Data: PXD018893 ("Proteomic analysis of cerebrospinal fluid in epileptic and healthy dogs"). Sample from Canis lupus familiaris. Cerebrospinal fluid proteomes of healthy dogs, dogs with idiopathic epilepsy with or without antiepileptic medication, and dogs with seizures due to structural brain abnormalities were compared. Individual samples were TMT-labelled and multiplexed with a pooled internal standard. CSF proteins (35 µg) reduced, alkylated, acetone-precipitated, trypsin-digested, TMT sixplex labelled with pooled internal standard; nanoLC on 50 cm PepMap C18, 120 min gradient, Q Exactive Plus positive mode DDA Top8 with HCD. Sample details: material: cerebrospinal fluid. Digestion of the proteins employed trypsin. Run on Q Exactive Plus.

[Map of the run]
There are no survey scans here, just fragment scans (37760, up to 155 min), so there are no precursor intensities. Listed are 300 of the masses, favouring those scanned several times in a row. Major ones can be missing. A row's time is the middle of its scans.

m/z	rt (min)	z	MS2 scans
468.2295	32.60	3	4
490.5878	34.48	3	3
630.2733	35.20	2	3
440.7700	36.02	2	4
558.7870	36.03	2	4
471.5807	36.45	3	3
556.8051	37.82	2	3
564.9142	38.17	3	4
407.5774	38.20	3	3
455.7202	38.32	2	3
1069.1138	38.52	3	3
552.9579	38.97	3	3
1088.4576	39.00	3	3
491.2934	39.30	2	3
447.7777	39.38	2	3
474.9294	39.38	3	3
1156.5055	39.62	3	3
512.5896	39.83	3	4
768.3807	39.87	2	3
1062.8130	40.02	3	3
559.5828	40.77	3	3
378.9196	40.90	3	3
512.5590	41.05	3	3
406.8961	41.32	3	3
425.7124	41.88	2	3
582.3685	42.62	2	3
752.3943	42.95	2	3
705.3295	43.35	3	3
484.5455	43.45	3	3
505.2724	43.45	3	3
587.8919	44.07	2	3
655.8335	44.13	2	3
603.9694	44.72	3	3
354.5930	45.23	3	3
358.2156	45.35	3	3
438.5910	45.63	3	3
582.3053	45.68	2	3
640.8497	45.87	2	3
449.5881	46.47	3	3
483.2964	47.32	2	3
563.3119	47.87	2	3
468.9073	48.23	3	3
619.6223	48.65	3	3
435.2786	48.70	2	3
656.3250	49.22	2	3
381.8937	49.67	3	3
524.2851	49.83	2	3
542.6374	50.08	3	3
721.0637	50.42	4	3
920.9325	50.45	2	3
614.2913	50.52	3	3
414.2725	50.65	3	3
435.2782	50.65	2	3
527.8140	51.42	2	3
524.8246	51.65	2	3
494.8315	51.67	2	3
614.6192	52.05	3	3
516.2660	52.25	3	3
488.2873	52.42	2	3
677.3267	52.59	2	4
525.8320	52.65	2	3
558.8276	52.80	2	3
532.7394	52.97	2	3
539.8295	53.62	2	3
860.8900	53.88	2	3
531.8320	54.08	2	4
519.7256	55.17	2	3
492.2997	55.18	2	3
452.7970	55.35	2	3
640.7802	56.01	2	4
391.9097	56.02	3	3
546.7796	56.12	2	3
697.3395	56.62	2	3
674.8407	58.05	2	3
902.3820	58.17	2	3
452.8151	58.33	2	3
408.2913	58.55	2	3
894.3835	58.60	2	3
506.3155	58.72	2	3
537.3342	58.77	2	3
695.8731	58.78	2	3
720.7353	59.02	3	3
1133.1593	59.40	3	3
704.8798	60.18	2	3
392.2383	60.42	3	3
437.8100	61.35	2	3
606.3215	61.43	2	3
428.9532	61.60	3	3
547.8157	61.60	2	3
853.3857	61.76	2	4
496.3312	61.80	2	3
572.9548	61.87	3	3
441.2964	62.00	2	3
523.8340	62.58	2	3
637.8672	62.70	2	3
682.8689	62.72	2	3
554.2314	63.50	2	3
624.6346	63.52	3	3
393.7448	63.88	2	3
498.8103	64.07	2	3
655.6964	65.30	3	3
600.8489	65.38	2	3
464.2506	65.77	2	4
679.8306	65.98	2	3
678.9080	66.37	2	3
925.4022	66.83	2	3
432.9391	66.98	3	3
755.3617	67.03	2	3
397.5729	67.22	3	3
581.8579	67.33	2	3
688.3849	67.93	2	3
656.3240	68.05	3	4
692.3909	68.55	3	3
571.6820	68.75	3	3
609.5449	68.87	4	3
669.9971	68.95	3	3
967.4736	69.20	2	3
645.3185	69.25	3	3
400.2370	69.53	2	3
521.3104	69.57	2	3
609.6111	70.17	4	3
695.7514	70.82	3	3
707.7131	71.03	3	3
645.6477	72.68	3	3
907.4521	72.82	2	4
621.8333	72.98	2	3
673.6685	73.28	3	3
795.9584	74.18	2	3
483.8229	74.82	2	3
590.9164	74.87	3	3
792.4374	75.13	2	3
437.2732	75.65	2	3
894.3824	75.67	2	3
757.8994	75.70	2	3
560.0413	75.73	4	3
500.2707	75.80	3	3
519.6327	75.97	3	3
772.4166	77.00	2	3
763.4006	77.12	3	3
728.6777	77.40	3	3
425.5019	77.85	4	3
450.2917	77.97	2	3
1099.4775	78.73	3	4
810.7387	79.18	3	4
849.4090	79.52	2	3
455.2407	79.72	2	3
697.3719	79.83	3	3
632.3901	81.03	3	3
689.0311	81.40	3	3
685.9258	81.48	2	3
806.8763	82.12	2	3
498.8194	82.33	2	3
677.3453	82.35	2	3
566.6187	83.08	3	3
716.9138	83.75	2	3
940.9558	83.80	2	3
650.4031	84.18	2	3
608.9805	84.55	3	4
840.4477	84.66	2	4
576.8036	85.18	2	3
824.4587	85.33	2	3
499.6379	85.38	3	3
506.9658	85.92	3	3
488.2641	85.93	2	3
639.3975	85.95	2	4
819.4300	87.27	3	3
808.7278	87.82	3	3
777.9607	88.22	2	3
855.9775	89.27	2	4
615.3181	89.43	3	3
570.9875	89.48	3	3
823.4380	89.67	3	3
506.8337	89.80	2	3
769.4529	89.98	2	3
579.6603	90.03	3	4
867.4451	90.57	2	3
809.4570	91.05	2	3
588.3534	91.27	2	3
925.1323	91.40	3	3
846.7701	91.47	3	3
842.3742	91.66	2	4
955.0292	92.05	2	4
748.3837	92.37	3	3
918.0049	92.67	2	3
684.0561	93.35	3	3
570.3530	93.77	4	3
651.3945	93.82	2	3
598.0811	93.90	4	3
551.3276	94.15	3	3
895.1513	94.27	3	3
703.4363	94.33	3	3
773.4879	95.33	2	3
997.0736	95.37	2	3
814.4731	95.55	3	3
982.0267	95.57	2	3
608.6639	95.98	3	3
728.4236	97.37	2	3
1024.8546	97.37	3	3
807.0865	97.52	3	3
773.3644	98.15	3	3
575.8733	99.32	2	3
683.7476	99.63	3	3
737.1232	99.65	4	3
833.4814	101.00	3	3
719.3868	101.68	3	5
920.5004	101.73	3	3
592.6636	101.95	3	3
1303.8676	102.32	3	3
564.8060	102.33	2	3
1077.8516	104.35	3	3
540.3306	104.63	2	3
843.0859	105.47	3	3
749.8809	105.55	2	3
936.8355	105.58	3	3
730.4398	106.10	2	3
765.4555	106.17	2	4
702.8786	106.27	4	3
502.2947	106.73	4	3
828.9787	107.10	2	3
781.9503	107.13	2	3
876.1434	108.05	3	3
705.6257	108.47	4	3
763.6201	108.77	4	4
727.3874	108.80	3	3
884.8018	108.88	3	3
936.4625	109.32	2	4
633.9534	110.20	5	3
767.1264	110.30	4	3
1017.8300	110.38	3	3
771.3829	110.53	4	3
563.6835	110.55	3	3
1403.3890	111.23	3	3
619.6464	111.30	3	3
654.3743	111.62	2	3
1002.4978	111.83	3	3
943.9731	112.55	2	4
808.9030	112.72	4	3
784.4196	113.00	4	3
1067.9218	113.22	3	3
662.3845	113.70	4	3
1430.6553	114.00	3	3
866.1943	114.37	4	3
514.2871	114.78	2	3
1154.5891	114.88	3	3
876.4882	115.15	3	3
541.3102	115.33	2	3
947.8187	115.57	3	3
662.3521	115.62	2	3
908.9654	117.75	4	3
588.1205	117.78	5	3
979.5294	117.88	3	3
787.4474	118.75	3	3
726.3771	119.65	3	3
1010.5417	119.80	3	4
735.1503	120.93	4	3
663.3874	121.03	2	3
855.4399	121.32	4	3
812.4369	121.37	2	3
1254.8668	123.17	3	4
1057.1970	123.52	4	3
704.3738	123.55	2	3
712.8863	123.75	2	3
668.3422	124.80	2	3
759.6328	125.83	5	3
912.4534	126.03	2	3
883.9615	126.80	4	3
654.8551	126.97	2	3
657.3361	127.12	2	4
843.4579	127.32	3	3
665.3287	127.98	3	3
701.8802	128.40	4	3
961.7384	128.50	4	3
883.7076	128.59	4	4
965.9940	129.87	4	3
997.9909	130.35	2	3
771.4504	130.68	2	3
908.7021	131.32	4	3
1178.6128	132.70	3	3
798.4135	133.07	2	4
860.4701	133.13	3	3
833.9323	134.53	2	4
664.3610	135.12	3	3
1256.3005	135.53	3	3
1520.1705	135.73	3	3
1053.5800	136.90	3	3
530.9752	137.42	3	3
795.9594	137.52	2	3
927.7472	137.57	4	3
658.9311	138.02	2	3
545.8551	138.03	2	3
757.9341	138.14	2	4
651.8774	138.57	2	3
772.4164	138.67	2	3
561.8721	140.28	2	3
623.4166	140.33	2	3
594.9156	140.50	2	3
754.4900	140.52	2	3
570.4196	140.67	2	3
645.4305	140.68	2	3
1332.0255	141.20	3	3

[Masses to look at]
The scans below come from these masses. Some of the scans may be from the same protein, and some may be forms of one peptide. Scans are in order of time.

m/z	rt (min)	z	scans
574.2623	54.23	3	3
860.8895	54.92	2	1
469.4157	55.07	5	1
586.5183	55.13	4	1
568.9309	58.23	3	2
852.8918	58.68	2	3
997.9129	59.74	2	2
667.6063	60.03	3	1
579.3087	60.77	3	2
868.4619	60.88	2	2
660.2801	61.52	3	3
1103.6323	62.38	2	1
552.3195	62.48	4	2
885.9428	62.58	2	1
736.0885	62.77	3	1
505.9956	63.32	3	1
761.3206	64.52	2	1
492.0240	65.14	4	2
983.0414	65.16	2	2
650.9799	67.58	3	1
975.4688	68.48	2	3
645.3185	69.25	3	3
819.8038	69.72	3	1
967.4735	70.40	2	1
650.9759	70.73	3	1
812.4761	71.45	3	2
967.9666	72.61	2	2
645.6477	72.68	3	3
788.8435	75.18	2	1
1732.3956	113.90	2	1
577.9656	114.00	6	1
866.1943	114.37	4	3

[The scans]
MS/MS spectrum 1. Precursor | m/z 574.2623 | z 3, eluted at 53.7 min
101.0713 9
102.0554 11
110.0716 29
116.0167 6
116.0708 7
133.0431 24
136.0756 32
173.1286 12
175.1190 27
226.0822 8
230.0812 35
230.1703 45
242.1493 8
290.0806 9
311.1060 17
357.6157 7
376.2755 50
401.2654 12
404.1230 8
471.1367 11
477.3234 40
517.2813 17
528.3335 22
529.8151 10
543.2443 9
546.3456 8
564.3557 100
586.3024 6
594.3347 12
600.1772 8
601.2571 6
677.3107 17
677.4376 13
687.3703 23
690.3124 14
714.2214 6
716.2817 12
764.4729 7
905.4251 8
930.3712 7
Labelled peaks:
101.0713  imm Q
102.0554  imm E
133.0431  imm C(cam)
136.0756  imm Y
230.1703  intact tag
290.0806  internal C(cam)E
311.1060  b2
376.2755  y1
404.1230  internal C(cam)EN
471.1367  b3
477.3234  y2
546.3456  y3-H2O
564.3557  y3
600.1772  b4
677.4376  y4
714.2214  b5
764.4729  y5
Possible sequences:
1. YM(ox)C(cam)ENQDSISTK(tmt), probability 0.99
From: Albumin (ALB, P49822)

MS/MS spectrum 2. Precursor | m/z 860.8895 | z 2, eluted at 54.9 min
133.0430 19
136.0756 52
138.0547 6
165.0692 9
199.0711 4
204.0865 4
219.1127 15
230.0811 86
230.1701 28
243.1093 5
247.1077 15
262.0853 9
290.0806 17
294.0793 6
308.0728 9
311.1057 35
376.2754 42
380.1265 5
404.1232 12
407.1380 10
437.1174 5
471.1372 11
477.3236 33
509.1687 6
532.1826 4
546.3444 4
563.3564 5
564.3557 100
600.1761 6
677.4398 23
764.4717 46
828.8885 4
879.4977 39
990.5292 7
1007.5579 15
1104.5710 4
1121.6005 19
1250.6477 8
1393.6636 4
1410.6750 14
The same neutral mass as scan 1, at another charge. Recurring here: scan 1's b2, b3, b4, y1, y2, y3, y4 and y5.
Labelled peaks:
133.0430  imm C(cam)
136.0756  imm Y
230.1701  intact tag
243.1093  internal NQ
247.1077  b2-CH4SO
262.0853  internal C(cam)E-CO
290.0806  internal C(cam)E
308.0728  internal M(ox)C(cam)
311.1057  b2
376.2754  y1
404.1232  internal C(cam)EN
407.1380  b3-CH4SO
437.1174  internal M(ox)C(cam)E
471.1372  b3
477.3236  y2
532.1826  internal C(cam)ENQ
546.3444  y3-H2O
564.3557  y3
600.1761  b4
677.4398  y4
764.4717  y5
828.8885  parent-CH4SO^2
879.4977  y6
990.5292  y7-NH3
1007.5579  y7
1104.5710  y8-NH3
1121.6005  y8
1250.6477  y9
1410.6750  y10
Possible sequences:
1. YM(ox)C(cam)ENQDSISTK(tmt), probability 0.99
From: Albumin (ALB, P49822)

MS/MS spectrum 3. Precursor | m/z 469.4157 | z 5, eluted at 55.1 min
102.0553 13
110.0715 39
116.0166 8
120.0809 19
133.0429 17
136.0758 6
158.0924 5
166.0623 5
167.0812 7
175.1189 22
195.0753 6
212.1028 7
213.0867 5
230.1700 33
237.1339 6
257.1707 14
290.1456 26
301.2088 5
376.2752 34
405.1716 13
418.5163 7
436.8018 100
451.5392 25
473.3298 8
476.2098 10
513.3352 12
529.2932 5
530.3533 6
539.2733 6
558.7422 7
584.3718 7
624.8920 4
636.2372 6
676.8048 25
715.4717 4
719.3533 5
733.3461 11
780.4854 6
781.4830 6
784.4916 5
Labelled peaks:
102.0553  imm E
110.0715  imm H
133.0429  imm C(cam)
158.0924  y1-NH3
175.1189  y1
230.1700  intact tag
237.1339  b2
290.1456  y2
405.1716  y3
451.5392  b9^3
476.2098  y4
636.2372  y5
676.8048  b9^2
733.3461  b10^2
Possible sequences:
1. VHK(tmt)EC(cam)C(cam)HGDLLEC(cam)ADDR, probability 0.99
From: Albumin (ALB, P49822)

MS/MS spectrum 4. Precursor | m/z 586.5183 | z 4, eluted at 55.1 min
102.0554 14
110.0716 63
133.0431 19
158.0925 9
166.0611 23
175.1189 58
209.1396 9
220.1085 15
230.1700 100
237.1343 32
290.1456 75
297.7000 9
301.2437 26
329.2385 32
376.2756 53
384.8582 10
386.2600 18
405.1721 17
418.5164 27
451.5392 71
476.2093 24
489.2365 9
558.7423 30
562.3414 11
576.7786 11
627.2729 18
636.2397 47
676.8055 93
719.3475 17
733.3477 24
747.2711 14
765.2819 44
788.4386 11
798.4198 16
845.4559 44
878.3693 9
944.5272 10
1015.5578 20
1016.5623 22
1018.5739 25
The same neutral mass as scan 3, in a different charge state and at about the same time. Recurring here: scan 3's b9^2, b9^3, b10^2, y1, y2, y3, y4 and y5.
Labelled peaks:
102.0554  imm E
110.0716  imm H
133.0431  imm C(cam)
158.0925  y1-NH3
175.1189  y1
209.1396  a2
230.1700  intact tag
237.1343  b2
290.1456  y2
297.7000  b3^2
405.1721  y3
451.5392  b9^3
476.2093  y4
489.2365  b10^3
636.2397  y5
676.8055  b9^2
733.3477  b10^2
747.2711  y6-H2O
765.2819  y6
878.3693  y7
Possible sequences:
1. VHK(tmt)EC(cam)C(cam)HGDLLEC(cam)ADDR, probability 0.99
From: Albumin (ALB, P49822)

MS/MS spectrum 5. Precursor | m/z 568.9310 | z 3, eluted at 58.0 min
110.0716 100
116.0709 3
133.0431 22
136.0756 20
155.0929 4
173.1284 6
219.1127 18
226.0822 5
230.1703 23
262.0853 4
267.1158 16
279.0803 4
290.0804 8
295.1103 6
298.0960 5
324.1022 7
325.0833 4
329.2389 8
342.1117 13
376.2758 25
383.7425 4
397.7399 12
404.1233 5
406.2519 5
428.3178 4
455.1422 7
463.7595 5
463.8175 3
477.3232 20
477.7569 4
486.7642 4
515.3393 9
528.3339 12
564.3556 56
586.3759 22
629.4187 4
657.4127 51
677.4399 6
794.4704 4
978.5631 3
Relative to scan 2, this peptide measures about 15.99 Da lighter. Shared peaks include that scan's y1, y2, y3 and y4. Shifted by that mass: scan 2's b2 to 295.1103, b3 to 455.1422.
Labelled peaks:
133.0431  imm C(cam)
136.0756  imm Y
230.1703  intact tag
267.1158  a2
295.1103  b2
376.2758  y1
404.1233  internal C(cam)EN
455.1422  b3
477.3232  y2
564.3556  y3
677.4399  y4
Possible sequences:
1. YMC(cam)ENQDSISTK(tmt), probability 0.99
From: Albumin (ALB, P49822)

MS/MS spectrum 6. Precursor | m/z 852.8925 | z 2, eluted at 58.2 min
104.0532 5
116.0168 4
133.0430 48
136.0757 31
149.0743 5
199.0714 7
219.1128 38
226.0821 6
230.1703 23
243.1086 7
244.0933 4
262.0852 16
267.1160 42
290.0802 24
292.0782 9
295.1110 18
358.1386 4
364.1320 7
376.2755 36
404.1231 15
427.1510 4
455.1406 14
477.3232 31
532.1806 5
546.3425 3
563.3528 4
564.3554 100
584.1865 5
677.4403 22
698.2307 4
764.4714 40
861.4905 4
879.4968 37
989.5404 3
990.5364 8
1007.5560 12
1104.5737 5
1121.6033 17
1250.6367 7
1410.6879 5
The same neutral mass as scan 5, in a different charge state and at about the same time. Shared peaks include that scan's b2, b3, y1, y2, y3 and y4.
Labelled peaks:
104.0532  imm M
133.0430  imm C(cam)
136.0757  imm Y
226.0821  internal EN-H2O
230.1703  intact tag
243.1086  internal NQ
244.0933  internal EN
262.0852  internal C(cam)E-CO
267.1160  a2
290.0802  internal C(cam)E
292.0782  internal MC(cam)
295.1110  b2
358.1386  internal NQD
376.2755  y1
404.1231  internal C(cam)EN
427.1510  a3
455.1406  b3
477.3232  y2
532.1806  internal C(cam)ENQ
546.3425  y3-H2O
564.3554  y3
584.1865  b4
677.4403  y4
698.2307  b5
764.4714  y5
861.4905  y6-H2O
879.4968  y6
989.5404  y7-H2O
990.5364  y7-NH3
1007.5560  y7
1104.5737  y8-NH3
1121.6033  y8
1250.6367  y9
Possible sequences:
1. YMC(cam)ENQDSISTK(tmt), probability 0.99
From: Albumin (ALB, P49822)

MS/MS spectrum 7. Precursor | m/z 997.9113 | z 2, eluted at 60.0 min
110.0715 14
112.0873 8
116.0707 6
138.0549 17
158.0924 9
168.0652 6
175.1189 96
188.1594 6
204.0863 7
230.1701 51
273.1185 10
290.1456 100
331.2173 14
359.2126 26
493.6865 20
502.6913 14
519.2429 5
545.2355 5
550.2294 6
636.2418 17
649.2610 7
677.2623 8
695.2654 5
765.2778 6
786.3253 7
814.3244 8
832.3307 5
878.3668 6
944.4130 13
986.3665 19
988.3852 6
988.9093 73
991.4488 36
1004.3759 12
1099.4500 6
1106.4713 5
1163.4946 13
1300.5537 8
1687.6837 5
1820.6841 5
Relative to scan 3, this peptide measures about 348.23 Da lighter. The peaks in common include that scan's y1, y2 and y5.
Labelled peaks:
110.0715  imm H
112.0873  imm R-NH3
158.0924  y1-NH3
175.1189  y1
230.1701  intact tag
273.1185  y2-NH3
290.1456  y2
331.2173  a1
359.2126  b1
519.2429  b2
545.2355  y9-NH3^2
550.2294  b7-H2O^2
636.2418  y5
765.2778  y6
814.3244  b4-H2O
832.3307  b4
878.3668  y7
986.3665  b6-H2O
988.9093  parent-H2O^2
991.4488  y8
1004.3759  b6
1099.4500  b7-H2O
1106.4713  y9
1163.4946  y10
1687.6837  b12-H2O
Possible sequences:
1. (tmt)-EC(cam)C(cam)H(ox)GDLLEC(cam)ADDR, probability 0.75
2. something else, probability 0.25
From: Albumin (ALB, P49822), if the peptide is right

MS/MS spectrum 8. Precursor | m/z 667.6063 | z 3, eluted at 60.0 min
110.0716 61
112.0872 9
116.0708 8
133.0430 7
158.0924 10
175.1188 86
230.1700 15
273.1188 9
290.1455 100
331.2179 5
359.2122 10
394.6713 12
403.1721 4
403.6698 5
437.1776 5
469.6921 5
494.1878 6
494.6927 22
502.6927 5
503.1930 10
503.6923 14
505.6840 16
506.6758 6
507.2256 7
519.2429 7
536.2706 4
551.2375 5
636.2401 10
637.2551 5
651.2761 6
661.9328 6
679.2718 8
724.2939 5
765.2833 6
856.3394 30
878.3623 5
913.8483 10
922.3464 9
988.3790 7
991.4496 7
Relative to scan 3, this peptide measures about 342.25 Da lighter. Shared peaks include scan 3's y1, y2 and y5. Moved by the same mass, divided by the ion's charge: that scan's b9^2 to 505.6840 (b6^2 here).
Labelled peaks:
110.0716  imm H
112.0872  imm R-NH3
133.0430  imm C(cam)
158.0924  y1-NH3
175.1188  y1
230.1700  intact tag
273.1188  y2-NH3
290.1455  y2
331.2179  a1
359.2122  b1
437.1776  b5^2
505.6840  b6^2
519.2429  b2
636.2401  y5
651.2761  a3
661.9328  parent-NH3^3
679.2718  b3
765.2833  y6
856.3394  b12^2
878.3623  y7
913.8483  b13^2
991.4496  y8
Possible sequences:
1. (tmt)-EC(cam)C(cam)HGDLLEC(cam)ADDR and a sodium ion in place of a proton (+21.982 Da), position not fixed by the fragments, probability 0.90
From: Albumin (ALB, P49822)

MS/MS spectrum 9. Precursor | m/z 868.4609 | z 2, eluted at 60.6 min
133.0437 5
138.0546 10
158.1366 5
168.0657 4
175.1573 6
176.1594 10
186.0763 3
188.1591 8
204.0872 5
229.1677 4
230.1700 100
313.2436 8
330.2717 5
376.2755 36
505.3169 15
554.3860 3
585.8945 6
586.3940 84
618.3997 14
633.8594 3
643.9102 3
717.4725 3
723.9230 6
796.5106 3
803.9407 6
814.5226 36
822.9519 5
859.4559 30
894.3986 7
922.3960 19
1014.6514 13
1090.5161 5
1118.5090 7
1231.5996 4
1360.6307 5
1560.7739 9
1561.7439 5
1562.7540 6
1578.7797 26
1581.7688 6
Labelled peaks:
133.0437  imm C(cam)
230.1700  intact tag
376.2755  y1
505.3169  y2
554.3860  internal K(tmt)PV
586.3940  y6^2
618.3997  y3
643.9102  y7^2
717.4725  y4
723.9230  y8^2
796.5106  y5-H2O
803.9407  y9^2
814.5226  y5
859.4559  parent-H2O^2
894.3986  a5
922.3960  b5
1090.5161  a7
1118.5090  b7
1231.5996  b8
1360.6307  b9
Possible sequences:
1. EC(cam)C(cam)DK(tmt)PVLEK(tmt), probability 0.99
From: Albumin (ALB, P49822)

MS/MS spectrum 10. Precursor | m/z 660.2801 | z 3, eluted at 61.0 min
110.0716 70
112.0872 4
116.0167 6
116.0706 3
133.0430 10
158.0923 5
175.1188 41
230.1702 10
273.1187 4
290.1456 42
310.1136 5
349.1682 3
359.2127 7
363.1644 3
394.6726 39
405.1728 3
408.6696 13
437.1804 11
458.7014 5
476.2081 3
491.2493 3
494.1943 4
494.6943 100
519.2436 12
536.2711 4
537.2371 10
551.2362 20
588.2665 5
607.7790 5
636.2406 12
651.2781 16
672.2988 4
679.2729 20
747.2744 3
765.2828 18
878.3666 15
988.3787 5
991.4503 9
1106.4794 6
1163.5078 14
Relative to scan 8, the neutral mass is about 21.98 Da lighter. The peaks in common include that scan's b3, b5^2, y1, y2, y5, y6, y7 and y8. Moved by the same mass, divided by the ion's charge: scan 8's b6^2 to 494.6943.
Labelled peaks:
110.0716  imm H
112.0872  imm R-NH3
133.0430  imm C(cam)
158.0923  y1-NH3
175.1188  y1
230.1702  intact tag
273.1187  y2-NH3
290.1456  y2
310.1136  y5-NH3^2
359.2127  b1
405.1728  y3
408.6696  b4^2
437.1804  b5^2
476.2081  y4
491.2493  a2
494.6943  b6^2
519.2436  b2
551.2362  b7^2
607.7790  b8^2
636.2406  y5
651.2781  a3
672.2988  b9^2
679.2729  b3
747.2744  y6-H2O
765.2828  y6
878.3666  y7
988.3787  b6
991.4503  y8
1106.4794  y9
1163.5078  y10
Possible sequences:
1. (tmt)-EC(cam)C(cam)HGDLLEC(cam)ADDR, probability 0.99
From: Albumin (ALB, P49822)

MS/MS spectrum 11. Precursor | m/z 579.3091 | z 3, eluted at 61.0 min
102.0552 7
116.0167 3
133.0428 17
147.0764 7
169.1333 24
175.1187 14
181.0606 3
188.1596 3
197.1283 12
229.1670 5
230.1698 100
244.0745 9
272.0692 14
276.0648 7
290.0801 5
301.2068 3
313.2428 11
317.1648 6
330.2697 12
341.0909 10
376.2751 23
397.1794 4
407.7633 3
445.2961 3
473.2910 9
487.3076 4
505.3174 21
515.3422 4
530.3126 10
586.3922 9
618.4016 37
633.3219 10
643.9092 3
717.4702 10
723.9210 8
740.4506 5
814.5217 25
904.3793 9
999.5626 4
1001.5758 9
The same neutral mass as scan 9, at another charge and at about the same time. Recurring here: that scan's y1, y2, y3, y4, y5, y6^2, y7^2 and y8^2.
Labelled peaks:
102.0552  a1
133.0428  imm C(cam)
230.1698  intact tag
272.0692  b2-H2O
290.0801  b2
376.2751  y1
407.7633  y5^2
487.3076  y2-H2O
505.3174  y2
586.3922  y6^2
618.4016  y3
633.3219  internal C(cam)DK(tmt)
643.9092  y7^2
717.4702  y4
723.9210  y8^2
814.5217  y5
904.3793  b5-H2O
Possible sequences:
1. EC(cam)C(cam)DK(tmt)PVLEK(tmt), probability 0.99
From: Albumin (ALB, P49822)

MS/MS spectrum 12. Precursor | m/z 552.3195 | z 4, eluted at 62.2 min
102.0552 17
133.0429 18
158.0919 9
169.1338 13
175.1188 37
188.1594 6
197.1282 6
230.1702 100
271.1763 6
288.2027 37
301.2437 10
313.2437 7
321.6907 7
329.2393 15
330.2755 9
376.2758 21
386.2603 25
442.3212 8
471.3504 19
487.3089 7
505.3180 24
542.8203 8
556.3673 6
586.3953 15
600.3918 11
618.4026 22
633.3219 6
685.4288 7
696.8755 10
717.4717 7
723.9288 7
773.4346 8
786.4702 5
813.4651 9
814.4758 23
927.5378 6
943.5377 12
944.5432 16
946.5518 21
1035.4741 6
Relative to scan 9, the neutral mass is about 470.34 Da heavier. Shared peaks include that scan's y1, y2, y3, y4, y6^2 and y8^2.
Labelled peaks:
102.0552  imm E
133.0429  imm C(cam)
230.1702  intact tag
376.2758  y1
471.3504  b2
487.3089  y2-H2O
505.3180  y2
586.3953  y6^2
600.3918  b3
618.4026  y3
633.3219  internal C(cam)DK(tmt)
696.8755  b7^2
717.4717  y4
723.9288  y8^2
1035.4741  b6
Possible sequences:
1. LK(tmt)EC(cam)C(cam)DK(tmt)PVLEK(tmt), probability 0.99
From: Albumin (ALB, P49822)

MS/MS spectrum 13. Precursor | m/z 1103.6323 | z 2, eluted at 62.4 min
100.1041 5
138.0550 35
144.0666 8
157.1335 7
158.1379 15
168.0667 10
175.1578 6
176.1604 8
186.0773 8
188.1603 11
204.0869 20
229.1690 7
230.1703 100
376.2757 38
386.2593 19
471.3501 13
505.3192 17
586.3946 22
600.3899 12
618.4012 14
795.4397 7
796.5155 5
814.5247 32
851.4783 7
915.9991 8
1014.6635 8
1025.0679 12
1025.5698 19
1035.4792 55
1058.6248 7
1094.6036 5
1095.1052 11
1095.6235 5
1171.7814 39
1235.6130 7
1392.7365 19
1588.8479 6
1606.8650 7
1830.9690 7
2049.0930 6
Same neutral mass as scan 12, in a different charge state and at about the same time. The peaks in common include that scan's b2, b3, b6, y1, y2, y3 and y6^2.
Labelled peaks:
230.1703  intact tag
376.2757  y1
471.3501  b2
505.3192  y2
586.3946  y6^2
600.3899  b3
618.4012  y3
796.5155  y5-H2O
814.5247  y5
851.4783  b10^2
915.9991  b11^2
1035.4792  b6
1095.1052  parent-NH3^2
1171.7814  y6
1392.7365  b7
1588.8479  b9
1606.8650  y9
1830.9690  b11
Possible sequences:
1. LK(tmt)EC(cam)C(cam)DK(tmt)PVLEK(tmt), probability 0.99
From: Albumin (ALB, P49822)

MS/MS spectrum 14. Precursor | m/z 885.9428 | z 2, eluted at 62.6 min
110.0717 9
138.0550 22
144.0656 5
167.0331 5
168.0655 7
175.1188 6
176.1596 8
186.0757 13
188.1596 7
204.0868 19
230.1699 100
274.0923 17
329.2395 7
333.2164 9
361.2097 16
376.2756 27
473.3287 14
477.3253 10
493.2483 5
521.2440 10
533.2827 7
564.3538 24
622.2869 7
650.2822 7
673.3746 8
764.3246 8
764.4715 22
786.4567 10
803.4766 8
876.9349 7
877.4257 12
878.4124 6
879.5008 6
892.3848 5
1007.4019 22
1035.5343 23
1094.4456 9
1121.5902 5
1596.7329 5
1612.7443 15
Compared with scan 5, this peptide measures about 66.10 Da heavier. The peaks in common include scan 5's y1, y2 and y3. Moved by the same mass: that scan's b2 to 361.2097 (b1 here), b3 to 521.2440 (b2 here).
Labelled peaks:
230.1699  intact tag
333.2164  a1
361.2097  b1
376.2756  y1
477.3253  y2
493.2483  a2
521.2440  b2
564.3538  y3
622.2869  a3
650.2822  b3
764.3246  b4
764.4715  y5
876.9349  parent-H2O^2
877.4257  parent-NH3^2
879.5008  y6
892.3848  b5
1007.4019  b6
1094.4456  b7
1121.5902  y8
Possible sequences:
1. (tmt)-MC(cam)ENQDSISTK(tmt), probability 0.99
From: Albumin (ALB, P49822)

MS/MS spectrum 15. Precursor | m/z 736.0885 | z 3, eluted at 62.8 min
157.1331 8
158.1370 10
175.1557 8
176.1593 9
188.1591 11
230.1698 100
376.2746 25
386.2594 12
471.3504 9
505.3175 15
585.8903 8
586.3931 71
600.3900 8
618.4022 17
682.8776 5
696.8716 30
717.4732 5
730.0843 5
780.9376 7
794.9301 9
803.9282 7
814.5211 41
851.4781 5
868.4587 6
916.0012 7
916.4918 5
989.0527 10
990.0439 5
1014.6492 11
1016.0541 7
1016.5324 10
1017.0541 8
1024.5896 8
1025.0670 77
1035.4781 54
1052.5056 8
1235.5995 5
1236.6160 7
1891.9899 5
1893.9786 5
The same neutral mass as scan 12, in a different charge state. Shared peaks include that scan's b3, b6, b7^2, y1, y2, y3, y4 and y6^2.
Labelled peaks:
230.1698  intact tag
376.2746  y1
471.3504  b2
505.3175  y2
586.3931  y6^2
600.3900  b3
618.4022  y3
696.8716  b7^2
717.4732  y4
730.0843  parent-H2O^3
794.9301  b9^2
814.5211  y5
851.4781  b10^2
868.4587  y10^2
916.0012  b11^2
1035.4781  b6
Possible sequences:
1. LK(tmt)EC(cam)C(cam)DK(tmt)PVLEK(tmt), probability 0.99
From: Albumin (ALB, P49822)

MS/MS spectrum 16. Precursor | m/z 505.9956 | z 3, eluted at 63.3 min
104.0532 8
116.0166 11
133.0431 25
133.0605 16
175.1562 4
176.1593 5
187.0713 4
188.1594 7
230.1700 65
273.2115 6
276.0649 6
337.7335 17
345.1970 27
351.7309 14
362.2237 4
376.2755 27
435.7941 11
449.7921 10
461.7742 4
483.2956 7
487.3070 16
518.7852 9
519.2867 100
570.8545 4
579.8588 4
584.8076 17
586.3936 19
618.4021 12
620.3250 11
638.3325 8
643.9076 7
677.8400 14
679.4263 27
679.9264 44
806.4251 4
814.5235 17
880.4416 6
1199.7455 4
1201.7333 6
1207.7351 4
Relative to scan 11, this peptide measures about 219.94 Da lighter. Shared peaks include that scan's y1, y3, y5 and y6^2.
Labelled peaks:
230.1700  intact tag
345.1970  b1
351.7309  b2^2
376.2755  y1
449.7921  b4^2
487.3070  y2-H2O
570.8545  b6^2
586.3936  y6^2
618.4021  y3
814.5235  y5
Possible sequences:
1. (tmt)-DK(tmt)PVLEK(tmt), probability 0.95
From: Albumin (ALB, P49822)

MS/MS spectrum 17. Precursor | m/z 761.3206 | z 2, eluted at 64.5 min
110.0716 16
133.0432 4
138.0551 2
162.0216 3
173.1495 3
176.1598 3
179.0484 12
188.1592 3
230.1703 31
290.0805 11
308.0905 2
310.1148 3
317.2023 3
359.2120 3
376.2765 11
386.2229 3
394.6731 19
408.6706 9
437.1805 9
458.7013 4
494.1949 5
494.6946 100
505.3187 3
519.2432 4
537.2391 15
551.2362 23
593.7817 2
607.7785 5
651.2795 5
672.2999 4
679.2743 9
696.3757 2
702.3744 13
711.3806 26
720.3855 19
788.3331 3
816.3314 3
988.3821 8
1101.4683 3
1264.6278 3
Compared with scan 10, the neutral mass is about 457.19 Da lighter. The peaks in common include scan 10's b2, b3, b5^2, b6, b6^2, b7^2, b8^2 and b9^2. Moved by the same mass: that scan's y5 to 179.0484 (y1 here), y6 to 308.0905 (y2 here).
Labelled peaks:
110.0716  imm H
133.0432  imm C(cam)
179.0484  y1
230.1703  intact tag
290.0805  y2-H2O
308.0905  y2
310.1148  internal HGD
359.2120  b1
437.1805  b5^2
494.6946  b6^2
519.2432  b2
551.2362  b7^2
607.7785  b8^2
651.2795  a3
672.2999  b9^2
679.2743  b3
788.3331  a4
816.3314  b4
988.3821  b6
1101.4683  b7
Possible sequences:
1. (tmt)-EC(cam)C(cam)HGDLLEC(cam), probability 0.99
From: Albumin (ALB, P49822)

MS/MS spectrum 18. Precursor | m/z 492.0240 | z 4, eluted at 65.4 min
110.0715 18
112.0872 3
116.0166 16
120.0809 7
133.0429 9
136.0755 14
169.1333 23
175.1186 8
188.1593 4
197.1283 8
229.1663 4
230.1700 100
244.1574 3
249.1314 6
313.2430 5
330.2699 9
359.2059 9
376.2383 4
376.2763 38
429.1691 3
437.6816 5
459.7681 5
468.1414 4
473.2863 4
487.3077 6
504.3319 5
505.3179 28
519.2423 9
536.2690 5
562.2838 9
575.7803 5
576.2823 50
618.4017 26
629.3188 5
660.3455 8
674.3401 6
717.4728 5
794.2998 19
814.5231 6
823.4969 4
Compared with scan 9, the neutral mass is about 229.16 Da heavier. Recurring here: scan 9's y1, y2, y3, y4 and y5.
Labelled peaks:
133.0429  imm C(cam)
169.1333  internal PV-CO
197.1283  internal PV
230.1700  intact tag
244.1574  y2-H2O^2
376.2763  y1
487.3077  y2-H2O
505.3179  y2
519.2423  b2
576.2823  b5^2
618.4017  y3
674.3401  b7^2
717.4728  y4
794.2998  b4
814.5231  y5
Possible sequences:
1. (tmt)-EC(cam)C(cam)DK(tmt)PVLEK(tmt), probability 0.99
From: Albumin (ALB, P49822)

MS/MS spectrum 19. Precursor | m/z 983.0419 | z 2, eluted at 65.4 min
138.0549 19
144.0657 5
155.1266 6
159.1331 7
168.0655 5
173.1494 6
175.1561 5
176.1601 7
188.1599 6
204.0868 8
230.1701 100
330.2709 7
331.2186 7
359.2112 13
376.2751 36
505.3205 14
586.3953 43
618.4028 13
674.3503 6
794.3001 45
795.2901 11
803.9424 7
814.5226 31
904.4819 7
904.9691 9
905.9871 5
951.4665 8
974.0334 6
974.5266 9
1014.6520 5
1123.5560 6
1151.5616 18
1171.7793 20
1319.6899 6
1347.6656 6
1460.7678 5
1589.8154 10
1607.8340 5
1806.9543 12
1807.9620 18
Same neutral mass as scan 18, in a different charge state and at about the same time. Shared peaks include scan 18's b4, b7^2, y1, y2, y3 and y5.
Labelled peaks:
230.1701  intact tag
331.2186  a1
359.2112  b1
376.2751  y1
505.3205  y2
586.3953  y6^2
618.4028  y3
674.3503  b7^2
794.3001  b4
803.9424  y9^2
814.5226  y5
974.0334  parent-H2O^2
974.5266  parent-NH3^2
1151.5616  b5
1171.7793  y6
1319.6899  a7
1347.6656  b7
1460.7678  b8
1589.8154  b9
Possible sequences:
1. (tmt)-EC(cam)C(cam)DK(tmt)PVLEK(tmt), probability 0.99
From: Albumin (ALB, P49822)

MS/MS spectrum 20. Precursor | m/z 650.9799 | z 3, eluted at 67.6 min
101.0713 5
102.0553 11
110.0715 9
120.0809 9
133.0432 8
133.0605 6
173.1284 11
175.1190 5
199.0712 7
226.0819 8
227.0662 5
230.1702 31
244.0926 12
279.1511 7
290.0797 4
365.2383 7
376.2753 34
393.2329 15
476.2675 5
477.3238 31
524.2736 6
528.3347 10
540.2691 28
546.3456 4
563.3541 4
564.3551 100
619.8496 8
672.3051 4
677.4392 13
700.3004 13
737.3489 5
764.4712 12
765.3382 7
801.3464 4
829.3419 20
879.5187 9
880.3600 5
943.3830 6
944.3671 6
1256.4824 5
Against scan 1, this peptide measures about 230.15 Da heavier. Recurring here: that scan's y1, y2, y3, y4 and y5. Moved by the same mass: that scan's b5 to 944.3671.
Labelled peaks:
101.0713  imm Q
102.0553  imm E
133.0432  imm C(cam)
230.1702  intact tag
244.0926  internal N(deam)Q
290.0797  internal C(cam)E
365.2383  a1
376.2753  y1
393.2329  b1
476.2675  b2-CH4SO
477.3238  y2
540.2691  b2
546.3456  y3-H2O
564.3551  y3
672.3051  a3
677.4392  y4
700.3004  b3
764.4712  y5
765.3382  b4-CH4SO
801.3464  a4
829.3419  b4
944.3671  b5
1256.4824  b8-H2O
Possible sequences:
1. (tmt)-YM(ox)C(cam)EN(deam)QDSISTK(tmt), probability 0.70
2. (tmt)-YM(ox)C(cam)ENQ(deam)DSISTK(tmt), probability 0.15
3. (tmt)-YM(ox)C(cam)ENQDSISTK(tmt) picked at isotope +1, probability 0.10
From: Albumin (ALB, P49822)

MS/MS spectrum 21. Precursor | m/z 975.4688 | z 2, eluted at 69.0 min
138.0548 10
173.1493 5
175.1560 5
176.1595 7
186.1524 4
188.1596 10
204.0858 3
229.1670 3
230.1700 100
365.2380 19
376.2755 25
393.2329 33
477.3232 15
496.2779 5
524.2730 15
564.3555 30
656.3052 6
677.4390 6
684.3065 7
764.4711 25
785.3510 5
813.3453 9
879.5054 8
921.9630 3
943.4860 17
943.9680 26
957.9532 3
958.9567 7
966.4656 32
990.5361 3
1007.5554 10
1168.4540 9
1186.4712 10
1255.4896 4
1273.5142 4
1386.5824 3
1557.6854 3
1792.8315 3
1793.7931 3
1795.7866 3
Relative to scan 1, the neutral mass is about 229.16 Da heavier. Shared peaks include scan 1's y1, y2, y3, y4 and y5.
Labelled peaks:
230.1700  intact tag
365.2380  a1
376.2755  y1
393.2329  b1
477.3232  y2
564.3555  y3
677.4390  y4
764.4711  y5
879.5054  y6
966.4656  parent-H2O^2
990.5361  y7-NH3
1007.5554  y7
1168.4540  b7-H2O
1186.4712  b7
1255.4896  b8-H2O
1386.5824  b9
Possible sequences:
1. (tmt)-YM(ox)C(cam)ENQDSISTK(tmt), probability 0.99
From: Albumin (ALB, P49822)

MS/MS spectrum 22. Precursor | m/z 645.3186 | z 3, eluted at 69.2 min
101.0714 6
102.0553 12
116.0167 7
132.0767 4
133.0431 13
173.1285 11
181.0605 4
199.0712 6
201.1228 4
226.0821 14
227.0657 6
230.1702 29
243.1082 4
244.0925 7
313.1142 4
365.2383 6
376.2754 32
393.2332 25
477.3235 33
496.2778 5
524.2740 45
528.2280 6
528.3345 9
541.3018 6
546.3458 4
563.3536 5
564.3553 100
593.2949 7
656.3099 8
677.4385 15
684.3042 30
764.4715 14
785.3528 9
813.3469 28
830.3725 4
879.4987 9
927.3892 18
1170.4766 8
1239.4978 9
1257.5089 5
Compared with scan 5, the neutral mass is about 229.16 Da heavier. Recurring here: that scan's y1, y2, y3 and y4. Shifted by that mass: that scan's b2 to 524.2740, b3 to 684.3042.
Labelled peaks:
101.0714  imm Q
102.0553  imm E
133.0431  imm C(cam)
173.1285  internal SI-CO
201.1228  internal SI
226.0821  internal EN-H2O
230.1702  intact tag
243.1082  internal NQ
244.0925  internal EN
365.2383  a1
376.2754  y1
393.2332  b1
477.3235  y2
496.2778  a2
524.2740  b2
546.3458  y3-H2O
564.3553  y3
656.3099  a3
677.4385  y4
684.3042  b3
764.4715  y5
785.3528  a4
813.3469  b4
879.4987  y6
927.3892  b5
1170.4766  b7
1239.4978  b8-H2O
1257.5089  b8
Possible sequences:
1. (tmt)-YMC(cam)ENQDSISTK(tmt), probability 0.99
From: Albumin (ALB, P49822)

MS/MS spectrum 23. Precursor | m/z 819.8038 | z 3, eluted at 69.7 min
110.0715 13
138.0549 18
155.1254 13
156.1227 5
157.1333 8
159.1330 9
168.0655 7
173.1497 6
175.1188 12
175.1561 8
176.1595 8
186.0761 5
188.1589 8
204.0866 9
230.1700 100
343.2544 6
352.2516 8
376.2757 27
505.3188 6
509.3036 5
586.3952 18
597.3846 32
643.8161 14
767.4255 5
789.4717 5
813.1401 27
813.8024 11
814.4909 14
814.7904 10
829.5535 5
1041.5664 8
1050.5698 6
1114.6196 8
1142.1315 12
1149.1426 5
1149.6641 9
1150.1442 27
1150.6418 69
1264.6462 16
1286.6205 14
Labelled peaks:
230.1700  intact tag
343.2544  b1
376.2757  y1
505.3188  y2
586.3952  y6^2
643.8161  b6^2
813.8024  parent-H2O^3
829.5535  b3
1041.5664  b11^2
1286.6205  b6
Possible sequences:
1. (tmt)-LK(tmt)EC(cam)C(cam)DK(tmt)PVLEK(tmt), carrying a sodium ion in place of a proton (+21.982 Da) at an undetermined site, probability 0.40
2. something else, probability 0.60
From: Albumin (ALB, P49822), if the peptide is right

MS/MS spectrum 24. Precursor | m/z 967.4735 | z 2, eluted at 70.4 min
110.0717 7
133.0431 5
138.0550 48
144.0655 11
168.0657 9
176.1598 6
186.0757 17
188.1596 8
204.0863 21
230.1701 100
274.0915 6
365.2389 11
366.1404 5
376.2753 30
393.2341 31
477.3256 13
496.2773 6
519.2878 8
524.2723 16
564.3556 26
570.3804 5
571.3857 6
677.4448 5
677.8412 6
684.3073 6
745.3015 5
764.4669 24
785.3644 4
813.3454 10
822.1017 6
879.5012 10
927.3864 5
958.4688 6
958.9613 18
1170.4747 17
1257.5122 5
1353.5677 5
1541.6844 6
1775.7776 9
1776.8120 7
The same neutral mass as scan 22, at another charge. The peaks in common include that scan's b7, b8, y1, y2, y3, y4, y5 and y6.
Labelled peaks:
133.0431  imm C(cam)
230.1701  intact tag
365.2389  a1
376.2753  y1
393.2341  b1
477.3256  y2
496.2773  a2
524.2723  b2
564.3556  y3
677.4448  y4
684.3073  b3
764.4669  y5
813.3454  b4
879.5012  y6
927.3864  b5
958.4688  parent-H2O^2
958.9613  parent-NH3^2
1170.4747  b7
1257.5122  b8
1353.5677  b9-NH3
1541.6844  y11
Possible sequences:
1. (tmt)-YMC(cam)ENQDSISTK(tmt), probability 0.99
From: Albumin (ALB, P49822)

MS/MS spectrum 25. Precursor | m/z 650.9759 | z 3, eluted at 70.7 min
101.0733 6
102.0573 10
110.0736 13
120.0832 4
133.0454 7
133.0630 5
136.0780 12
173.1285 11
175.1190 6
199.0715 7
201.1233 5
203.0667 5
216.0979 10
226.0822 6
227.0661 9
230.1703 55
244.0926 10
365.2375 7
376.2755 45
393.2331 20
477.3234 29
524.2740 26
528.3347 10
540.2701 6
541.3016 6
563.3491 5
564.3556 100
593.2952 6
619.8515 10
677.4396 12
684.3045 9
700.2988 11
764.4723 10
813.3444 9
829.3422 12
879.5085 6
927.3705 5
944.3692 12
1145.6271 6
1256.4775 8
Compared with scan 21, the neutral mass is about 0.98 Da heavier. Recurring here: scan 21's b1, y1, y2, y3, y4 and y5.
Labelled peaks:
136.0780  imm Y
173.1285  internal SI-CO
201.1233  internal SI
203.0667  internal DS
216.0979  internal N(deam)Q-CO
230.1703  intact tag
244.0926  internal N(deam)Q
365.2375  a1
376.2755  y1
393.2331  b1
477.3234  y2
540.2701  b2
564.3556  y3
677.4396  y4
700.2988  b3
764.4723  y5
829.3422  b4
944.3692  b5
1256.4775  b8-H2O
Possible sequences:
1. (tmt)-YM(ox)C(cam)EN(deam)QDSISTK(tmt), probability 0.98
From: Albumin (ALB, P49822)

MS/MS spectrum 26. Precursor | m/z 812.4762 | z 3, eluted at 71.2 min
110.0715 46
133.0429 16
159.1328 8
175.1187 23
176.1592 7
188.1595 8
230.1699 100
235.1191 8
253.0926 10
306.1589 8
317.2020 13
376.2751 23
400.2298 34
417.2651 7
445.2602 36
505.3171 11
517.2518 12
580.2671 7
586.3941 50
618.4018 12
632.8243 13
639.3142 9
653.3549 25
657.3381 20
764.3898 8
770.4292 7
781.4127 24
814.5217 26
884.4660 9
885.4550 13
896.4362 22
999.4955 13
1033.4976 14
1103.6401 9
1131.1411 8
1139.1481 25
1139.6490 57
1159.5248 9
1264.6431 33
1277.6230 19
Relative to scan 13, this peptide measures about 229.16 Da heavier. Recurring here: that scan's y1, y2, y3, y5 and y6^2. Moved by the same mass: scan 13's b6 to 1264.6431.
Labelled peaks:
133.0429  imm C(cam)
230.1699  intact tag
376.2751  y1
505.3171  y2
586.3941  y6^2
618.4018  y3
632.8243  b6^2
814.5217  y5
1264.6431  b6
Possible sequences:
1. (tmt)-LK(tmt)EC(cam)C(cam)DK(tmt)PVLEK(tmt), probability 0.90
From: Albumin (ALB, P49822)

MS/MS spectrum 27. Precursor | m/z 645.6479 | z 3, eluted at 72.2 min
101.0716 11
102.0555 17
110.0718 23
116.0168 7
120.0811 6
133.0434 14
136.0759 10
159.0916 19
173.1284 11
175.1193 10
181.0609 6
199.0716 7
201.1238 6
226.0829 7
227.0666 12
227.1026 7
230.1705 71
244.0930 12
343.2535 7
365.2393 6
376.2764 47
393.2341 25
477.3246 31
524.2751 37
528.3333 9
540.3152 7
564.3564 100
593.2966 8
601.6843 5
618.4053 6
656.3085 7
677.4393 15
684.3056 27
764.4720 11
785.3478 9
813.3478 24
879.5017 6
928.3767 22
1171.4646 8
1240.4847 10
Compared with scan 22, the neutral mass is about 0.99 Da heavier. Shared peaks include scan 22's b3, b4, y1, y2, y3, y4, y5 and y6. Shifted by that mass: scan 22's b5 to 928.3767, b7 to 1171.4646.
Labelled peaks:
101.0716  imm Q
102.0555  imm E
133.0434  imm C(cam)
136.0759  imm Y
173.1284  internal SI-CO
201.1238  internal SI
230.1705  intact tag
244.0930  internal N(deam)Q
365.2393  a1
376.2764  y1
393.2341  b1
477.3246  y2
524.2751  b2
564.3564  y3
656.3085  a3
677.4393  y4
684.3056  b3
764.4720  y5
813.3478  b4
879.5017  y6
928.3767  b5
1171.4646  b7
1240.4847  b8-H2O
Possible sequences:
1. (tmt)-YMC(cam)EN(deam)QDSISTK(tmt), probability 0.98
From: Albumin (ALB, P49822)

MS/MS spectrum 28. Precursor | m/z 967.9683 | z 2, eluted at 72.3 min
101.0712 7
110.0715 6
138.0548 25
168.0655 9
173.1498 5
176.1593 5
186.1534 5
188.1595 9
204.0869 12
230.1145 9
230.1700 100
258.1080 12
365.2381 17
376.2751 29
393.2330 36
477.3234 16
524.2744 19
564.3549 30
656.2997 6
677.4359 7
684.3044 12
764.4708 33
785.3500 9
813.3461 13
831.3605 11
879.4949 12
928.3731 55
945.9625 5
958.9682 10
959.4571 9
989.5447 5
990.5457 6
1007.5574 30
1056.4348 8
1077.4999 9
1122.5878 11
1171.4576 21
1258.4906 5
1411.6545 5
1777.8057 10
The same neutral mass as scan 27, in a different charge state and at about the same time. Shared peaks include that scan's b5, b7, y1, y2, y3, y4, y5 and y6.
Labelled peaks:
101.0712  imm Q
230.1700  intact tag
365.2381  a1
376.2751  y1
393.2330  b1
477.3234  y2
524.2744  b2
564.3549  y3
677.4359  y4
684.3044  b3
764.4708  y5
785.3500  a4
813.3461  b4
879.4949  y6
928.3731  b5
958.9682  parent-H2O^2
959.4571  parent-NH3^2
989.5447  y7-H2O
1007.5574  y7
1056.4348  b6
1122.5878  y8
1171.4576  b7
1258.4906  b8
1411.6545  y10
Possible sequences:
1. (tmt)-YMC(cam)EN(deam)QDSISTK(tmt), probability 0.99
From: Albumin (ALB, P49822)

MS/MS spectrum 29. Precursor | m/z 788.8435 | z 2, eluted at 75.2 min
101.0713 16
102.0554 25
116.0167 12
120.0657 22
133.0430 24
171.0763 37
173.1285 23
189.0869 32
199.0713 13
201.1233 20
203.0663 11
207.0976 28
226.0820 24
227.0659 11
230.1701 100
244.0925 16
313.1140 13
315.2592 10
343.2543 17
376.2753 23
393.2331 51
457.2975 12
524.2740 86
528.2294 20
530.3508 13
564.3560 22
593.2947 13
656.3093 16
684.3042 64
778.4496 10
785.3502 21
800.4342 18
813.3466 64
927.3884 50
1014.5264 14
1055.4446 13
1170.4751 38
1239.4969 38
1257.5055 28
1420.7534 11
Compared with scan 24, the neutral mass is about 357.26 Da lighter. Recurring here: scan 24's b1, b2, b3, b4, b5, b7 and b8. Moved by the same mass: that scan's y2 to 120.0657 (y1 here), y3 to 207.0976 (y2 here).
Labelled peaks:
101.0713  imm Q
102.0554  y1-H2O
120.0657  y1
133.0430  imm C(cam)
173.1285  internal SI-CO
189.0869  y2-H2O
201.1233  internal SI
203.0663  internal DS
207.0976  y2
226.0820  internal EN-H2O
230.1701  intact tag
244.0925  internal EN
393.2331  b1
524.2740  b2
656.3093  a3
684.3042  b3
785.3502  a4
813.3466  b4
927.3884  b5
1055.4446  b6
1170.4751  b7
1239.4969  b8-H2O
1257.5055  b8
Possible sequences:
1. (tmt)-YMC(cam)ENQDSIST, probability 0.99
From: Albumin (ALB, P49822)

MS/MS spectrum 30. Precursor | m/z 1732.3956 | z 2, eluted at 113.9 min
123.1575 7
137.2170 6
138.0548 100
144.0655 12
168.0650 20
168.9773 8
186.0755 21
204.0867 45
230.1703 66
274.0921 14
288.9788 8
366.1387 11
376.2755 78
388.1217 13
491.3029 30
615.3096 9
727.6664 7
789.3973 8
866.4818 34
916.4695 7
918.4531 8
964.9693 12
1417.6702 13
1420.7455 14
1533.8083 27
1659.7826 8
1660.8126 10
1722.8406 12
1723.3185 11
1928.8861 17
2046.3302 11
Labelled peaks:
230.1703  intact tag
376.2755  y1
491.3029  y2
789.3973  b5
866.4818  y5
918.4531  b6
964.9693  b15^2
1417.6702  b10
1420.7455  y11
1533.8083  y12
1722.8406  parent-NH3^2
1928.8861  b15
Possible sequences:
1. (tmt)-SQC(cam)LAEVERDELPGDLPSLAADFVEDK(tmt) picked at isotope +2, probability 0.90
From: Albumin (ALB, P49822)

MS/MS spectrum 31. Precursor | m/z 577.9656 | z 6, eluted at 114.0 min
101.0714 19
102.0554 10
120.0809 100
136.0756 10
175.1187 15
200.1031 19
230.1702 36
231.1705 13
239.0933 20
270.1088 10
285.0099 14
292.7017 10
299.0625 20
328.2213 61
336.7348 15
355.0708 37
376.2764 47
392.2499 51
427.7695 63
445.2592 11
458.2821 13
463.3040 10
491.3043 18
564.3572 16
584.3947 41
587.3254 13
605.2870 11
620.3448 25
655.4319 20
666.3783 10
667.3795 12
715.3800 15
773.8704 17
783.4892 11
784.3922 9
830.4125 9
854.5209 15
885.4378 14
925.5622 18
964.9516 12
Labelled peaks:
101.0714  imm Q
102.0554  imm E
120.0809  imm F
230.1702  intact tag
270.1088  internal PGD
376.2764  y1
445.2592  b2
491.3043  y2
605.2870  b3
620.3448  y3
773.8704  b11^2
830.4125  b12^2
964.9516  b15^2
Possible sequences:
1. (tmt)-SQC(cam)LAEVERDELPGDLPSLAADFVEDK(tmt) picked at isotope +1, probability 0.90
From: Albumin (ALB, P49822)

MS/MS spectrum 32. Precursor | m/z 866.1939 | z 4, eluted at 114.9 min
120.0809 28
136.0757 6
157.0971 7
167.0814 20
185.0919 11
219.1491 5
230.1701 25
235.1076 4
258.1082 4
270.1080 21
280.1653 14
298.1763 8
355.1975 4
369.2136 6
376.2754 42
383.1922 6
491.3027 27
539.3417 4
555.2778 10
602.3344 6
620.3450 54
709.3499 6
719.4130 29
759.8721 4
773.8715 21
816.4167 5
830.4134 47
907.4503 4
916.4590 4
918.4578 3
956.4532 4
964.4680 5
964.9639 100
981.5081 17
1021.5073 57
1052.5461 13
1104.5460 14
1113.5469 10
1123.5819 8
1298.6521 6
Labelled peaks:
120.0809  imm F
157.0971  internal PS-CO
167.0814  internal PS-H2O
185.0919  internal PS
230.1701  intact tag
258.1082  internal AAD
270.1080  internal PGD
280.1653  internal LPS-H2O
298.1763  internal LPS
369.2136  internal PSLA
376.2754  y1
383.1922  internal LPGD
491.3027  y2
555.2778  internal PSLAAD
602.3344  y3-H2O
620.3450  y3
709.3499  b10^2
719.4130  y4
773.8715  b11^2
816.4167  y13-NH3^2
830.4134  b12^2
907.4503  b14^2
918.4578  b6
956.4532  b15-NH3^2
964.9639  b15^2
981.5081  y6
1021.5073  b16^2
1052.5461  y7
1104.5460  b18-H2O^2
1113.5469  b18^2
1123.5819  y8
1298.6521  b22^2
Possible sequences:
1. (tmt)-SQC(cam)LAEVERDELPGDLPSLAADFVEDK(tmt), probability 0.99
From: Albumin (ALB, P49822)

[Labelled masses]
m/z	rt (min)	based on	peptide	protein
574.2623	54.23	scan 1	YM(ox)C(cam)ENQDSISTK(tmt)	ALB
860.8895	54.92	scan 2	YM(ox)C(cam)ENQDSISTK(tmt)	ALB
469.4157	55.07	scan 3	VHK(tmt)EC(cam)C(cam)HGDLLEC(cam)ADDR	ALB
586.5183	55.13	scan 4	VHK(tmt)EC(cam)C(cam)HGDLLEC(cam)ADDR	ALB
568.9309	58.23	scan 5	YMC(cam)ENQDSISTK(tmt)	ALB
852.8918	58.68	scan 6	YMC(cam)ENQDSISTK(tmt)	ALB
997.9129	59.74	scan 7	(tmt)-EC(cam)C(cam)H(ox)GDLLEC(cam)ADDR (uncertain)	ALB, if the peptide is right
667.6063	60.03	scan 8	(tmt)-EC(cam)C(cam)HGDLLEC(cam)ADDR and a sodium ion in place of a proton (+21.982 Da), position not fixed by the fragments	ALB
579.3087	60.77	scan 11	EC(cam)C(cam)DK(tmt)PVLEK(tmt)	ALB
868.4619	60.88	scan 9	EC(cam)C(cam)DK(tmt)PVLEK(tmt)	ALB
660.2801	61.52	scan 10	(tmt)-EC(cam)C(cam)HGDLLEC(cam)ADDR	ALB
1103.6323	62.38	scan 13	LK(tmt)EC(cam)C(cam)DK(tmt)PVLEK(tmt)	ALB
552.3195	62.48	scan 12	LK(tmt)EC(cam)C(cam)DK(tmt)PVLEK(tmt)	ALB
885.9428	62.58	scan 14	(tmt)-MC(cam)ENQDSISTK(tmt)	ALB
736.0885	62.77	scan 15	LK(tmt)EC(cam)C(cam)DK(tmt)PVLEK(tmt)	ALB
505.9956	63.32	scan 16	(tmt)-DK(tmt)PVLEK(tmt)	ALB
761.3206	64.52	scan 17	(tmt)-EC(cam)C(cam)HGDLLEC(cam)	ALB
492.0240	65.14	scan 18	(tmt)-EC(cam)C(cam)DK(tmt)PVLEK(tmt)	ALB
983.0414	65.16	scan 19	(tmt)-EC(cam)C(cam)DK(tmt)PVLEK(tmt)	ALB
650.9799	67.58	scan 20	(tmt)-YM(ox)C(cam)EN(deam)QDSISTK(tmt) (modification uncertain)	ALB
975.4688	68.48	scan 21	(tmt)-YM(ox)C(cam)ENQDSISTK(tmt)	ALB
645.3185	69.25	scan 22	(tmt)-YMC(cam)ENQDSISTK(tmt)	ALB
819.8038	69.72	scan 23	(tmt)-LK(tmt)EC(cam)C(cam)DK(tmt)PVLEK(tmt) plus a sodium ion in place of a proton (+21.982 Da), site not determined (only a guess)	ALB, if the peptide is right
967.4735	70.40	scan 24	(tmt)-YMC(cam)ENQDSISTK(tmt)	ALB
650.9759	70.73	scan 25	(tmt)-YM(ox)C(cam)EN(deam)QDSISTK(tmt)	ALB
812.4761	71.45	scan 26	(tmt)-LK(tmt)EC(cam)C(cam)DK(tmt)PVLEK(tmt)	ALB
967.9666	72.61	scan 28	(tmt)-YMC(cam)EN(deam)QDSISTK(tmt)	ALB
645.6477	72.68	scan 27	(tmt)-YMC(cam)EN(deam)QDSISTK(tmt)	ALB
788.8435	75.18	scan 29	(tmt)-YMC(cam)ENQDSIST	ALB
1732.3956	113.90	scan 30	(tmt)-SQC(cam)LAEVERDELPGDLPSLAADFVEDK(tmt) picked at isotope +2	ALB
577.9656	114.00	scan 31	(tmt)-SQC(cam)LAEVERDELPGDLPSLAADFVEDK(tmt) picked at isotope +1	ALB
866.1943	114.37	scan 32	(tmt)-SQC(cam)LAEVERDELPGDLPSLAADFVEDK(tmt)	ALB

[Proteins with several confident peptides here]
- Scans 1, 2, 3, 4, 5, 6, 8, 9, 10, 11, 12, 13, 14, 15, 16, 17, 18, 19, 20, 21, 22, 24, 25, 26, 27, 28, 29, 30, 31 and 32: 10 peptides of Albumin (ALB, P49822). These scans cover residues 265-281 and 287-337 of its 608 residues. Scans 7 and 23 may belong here too.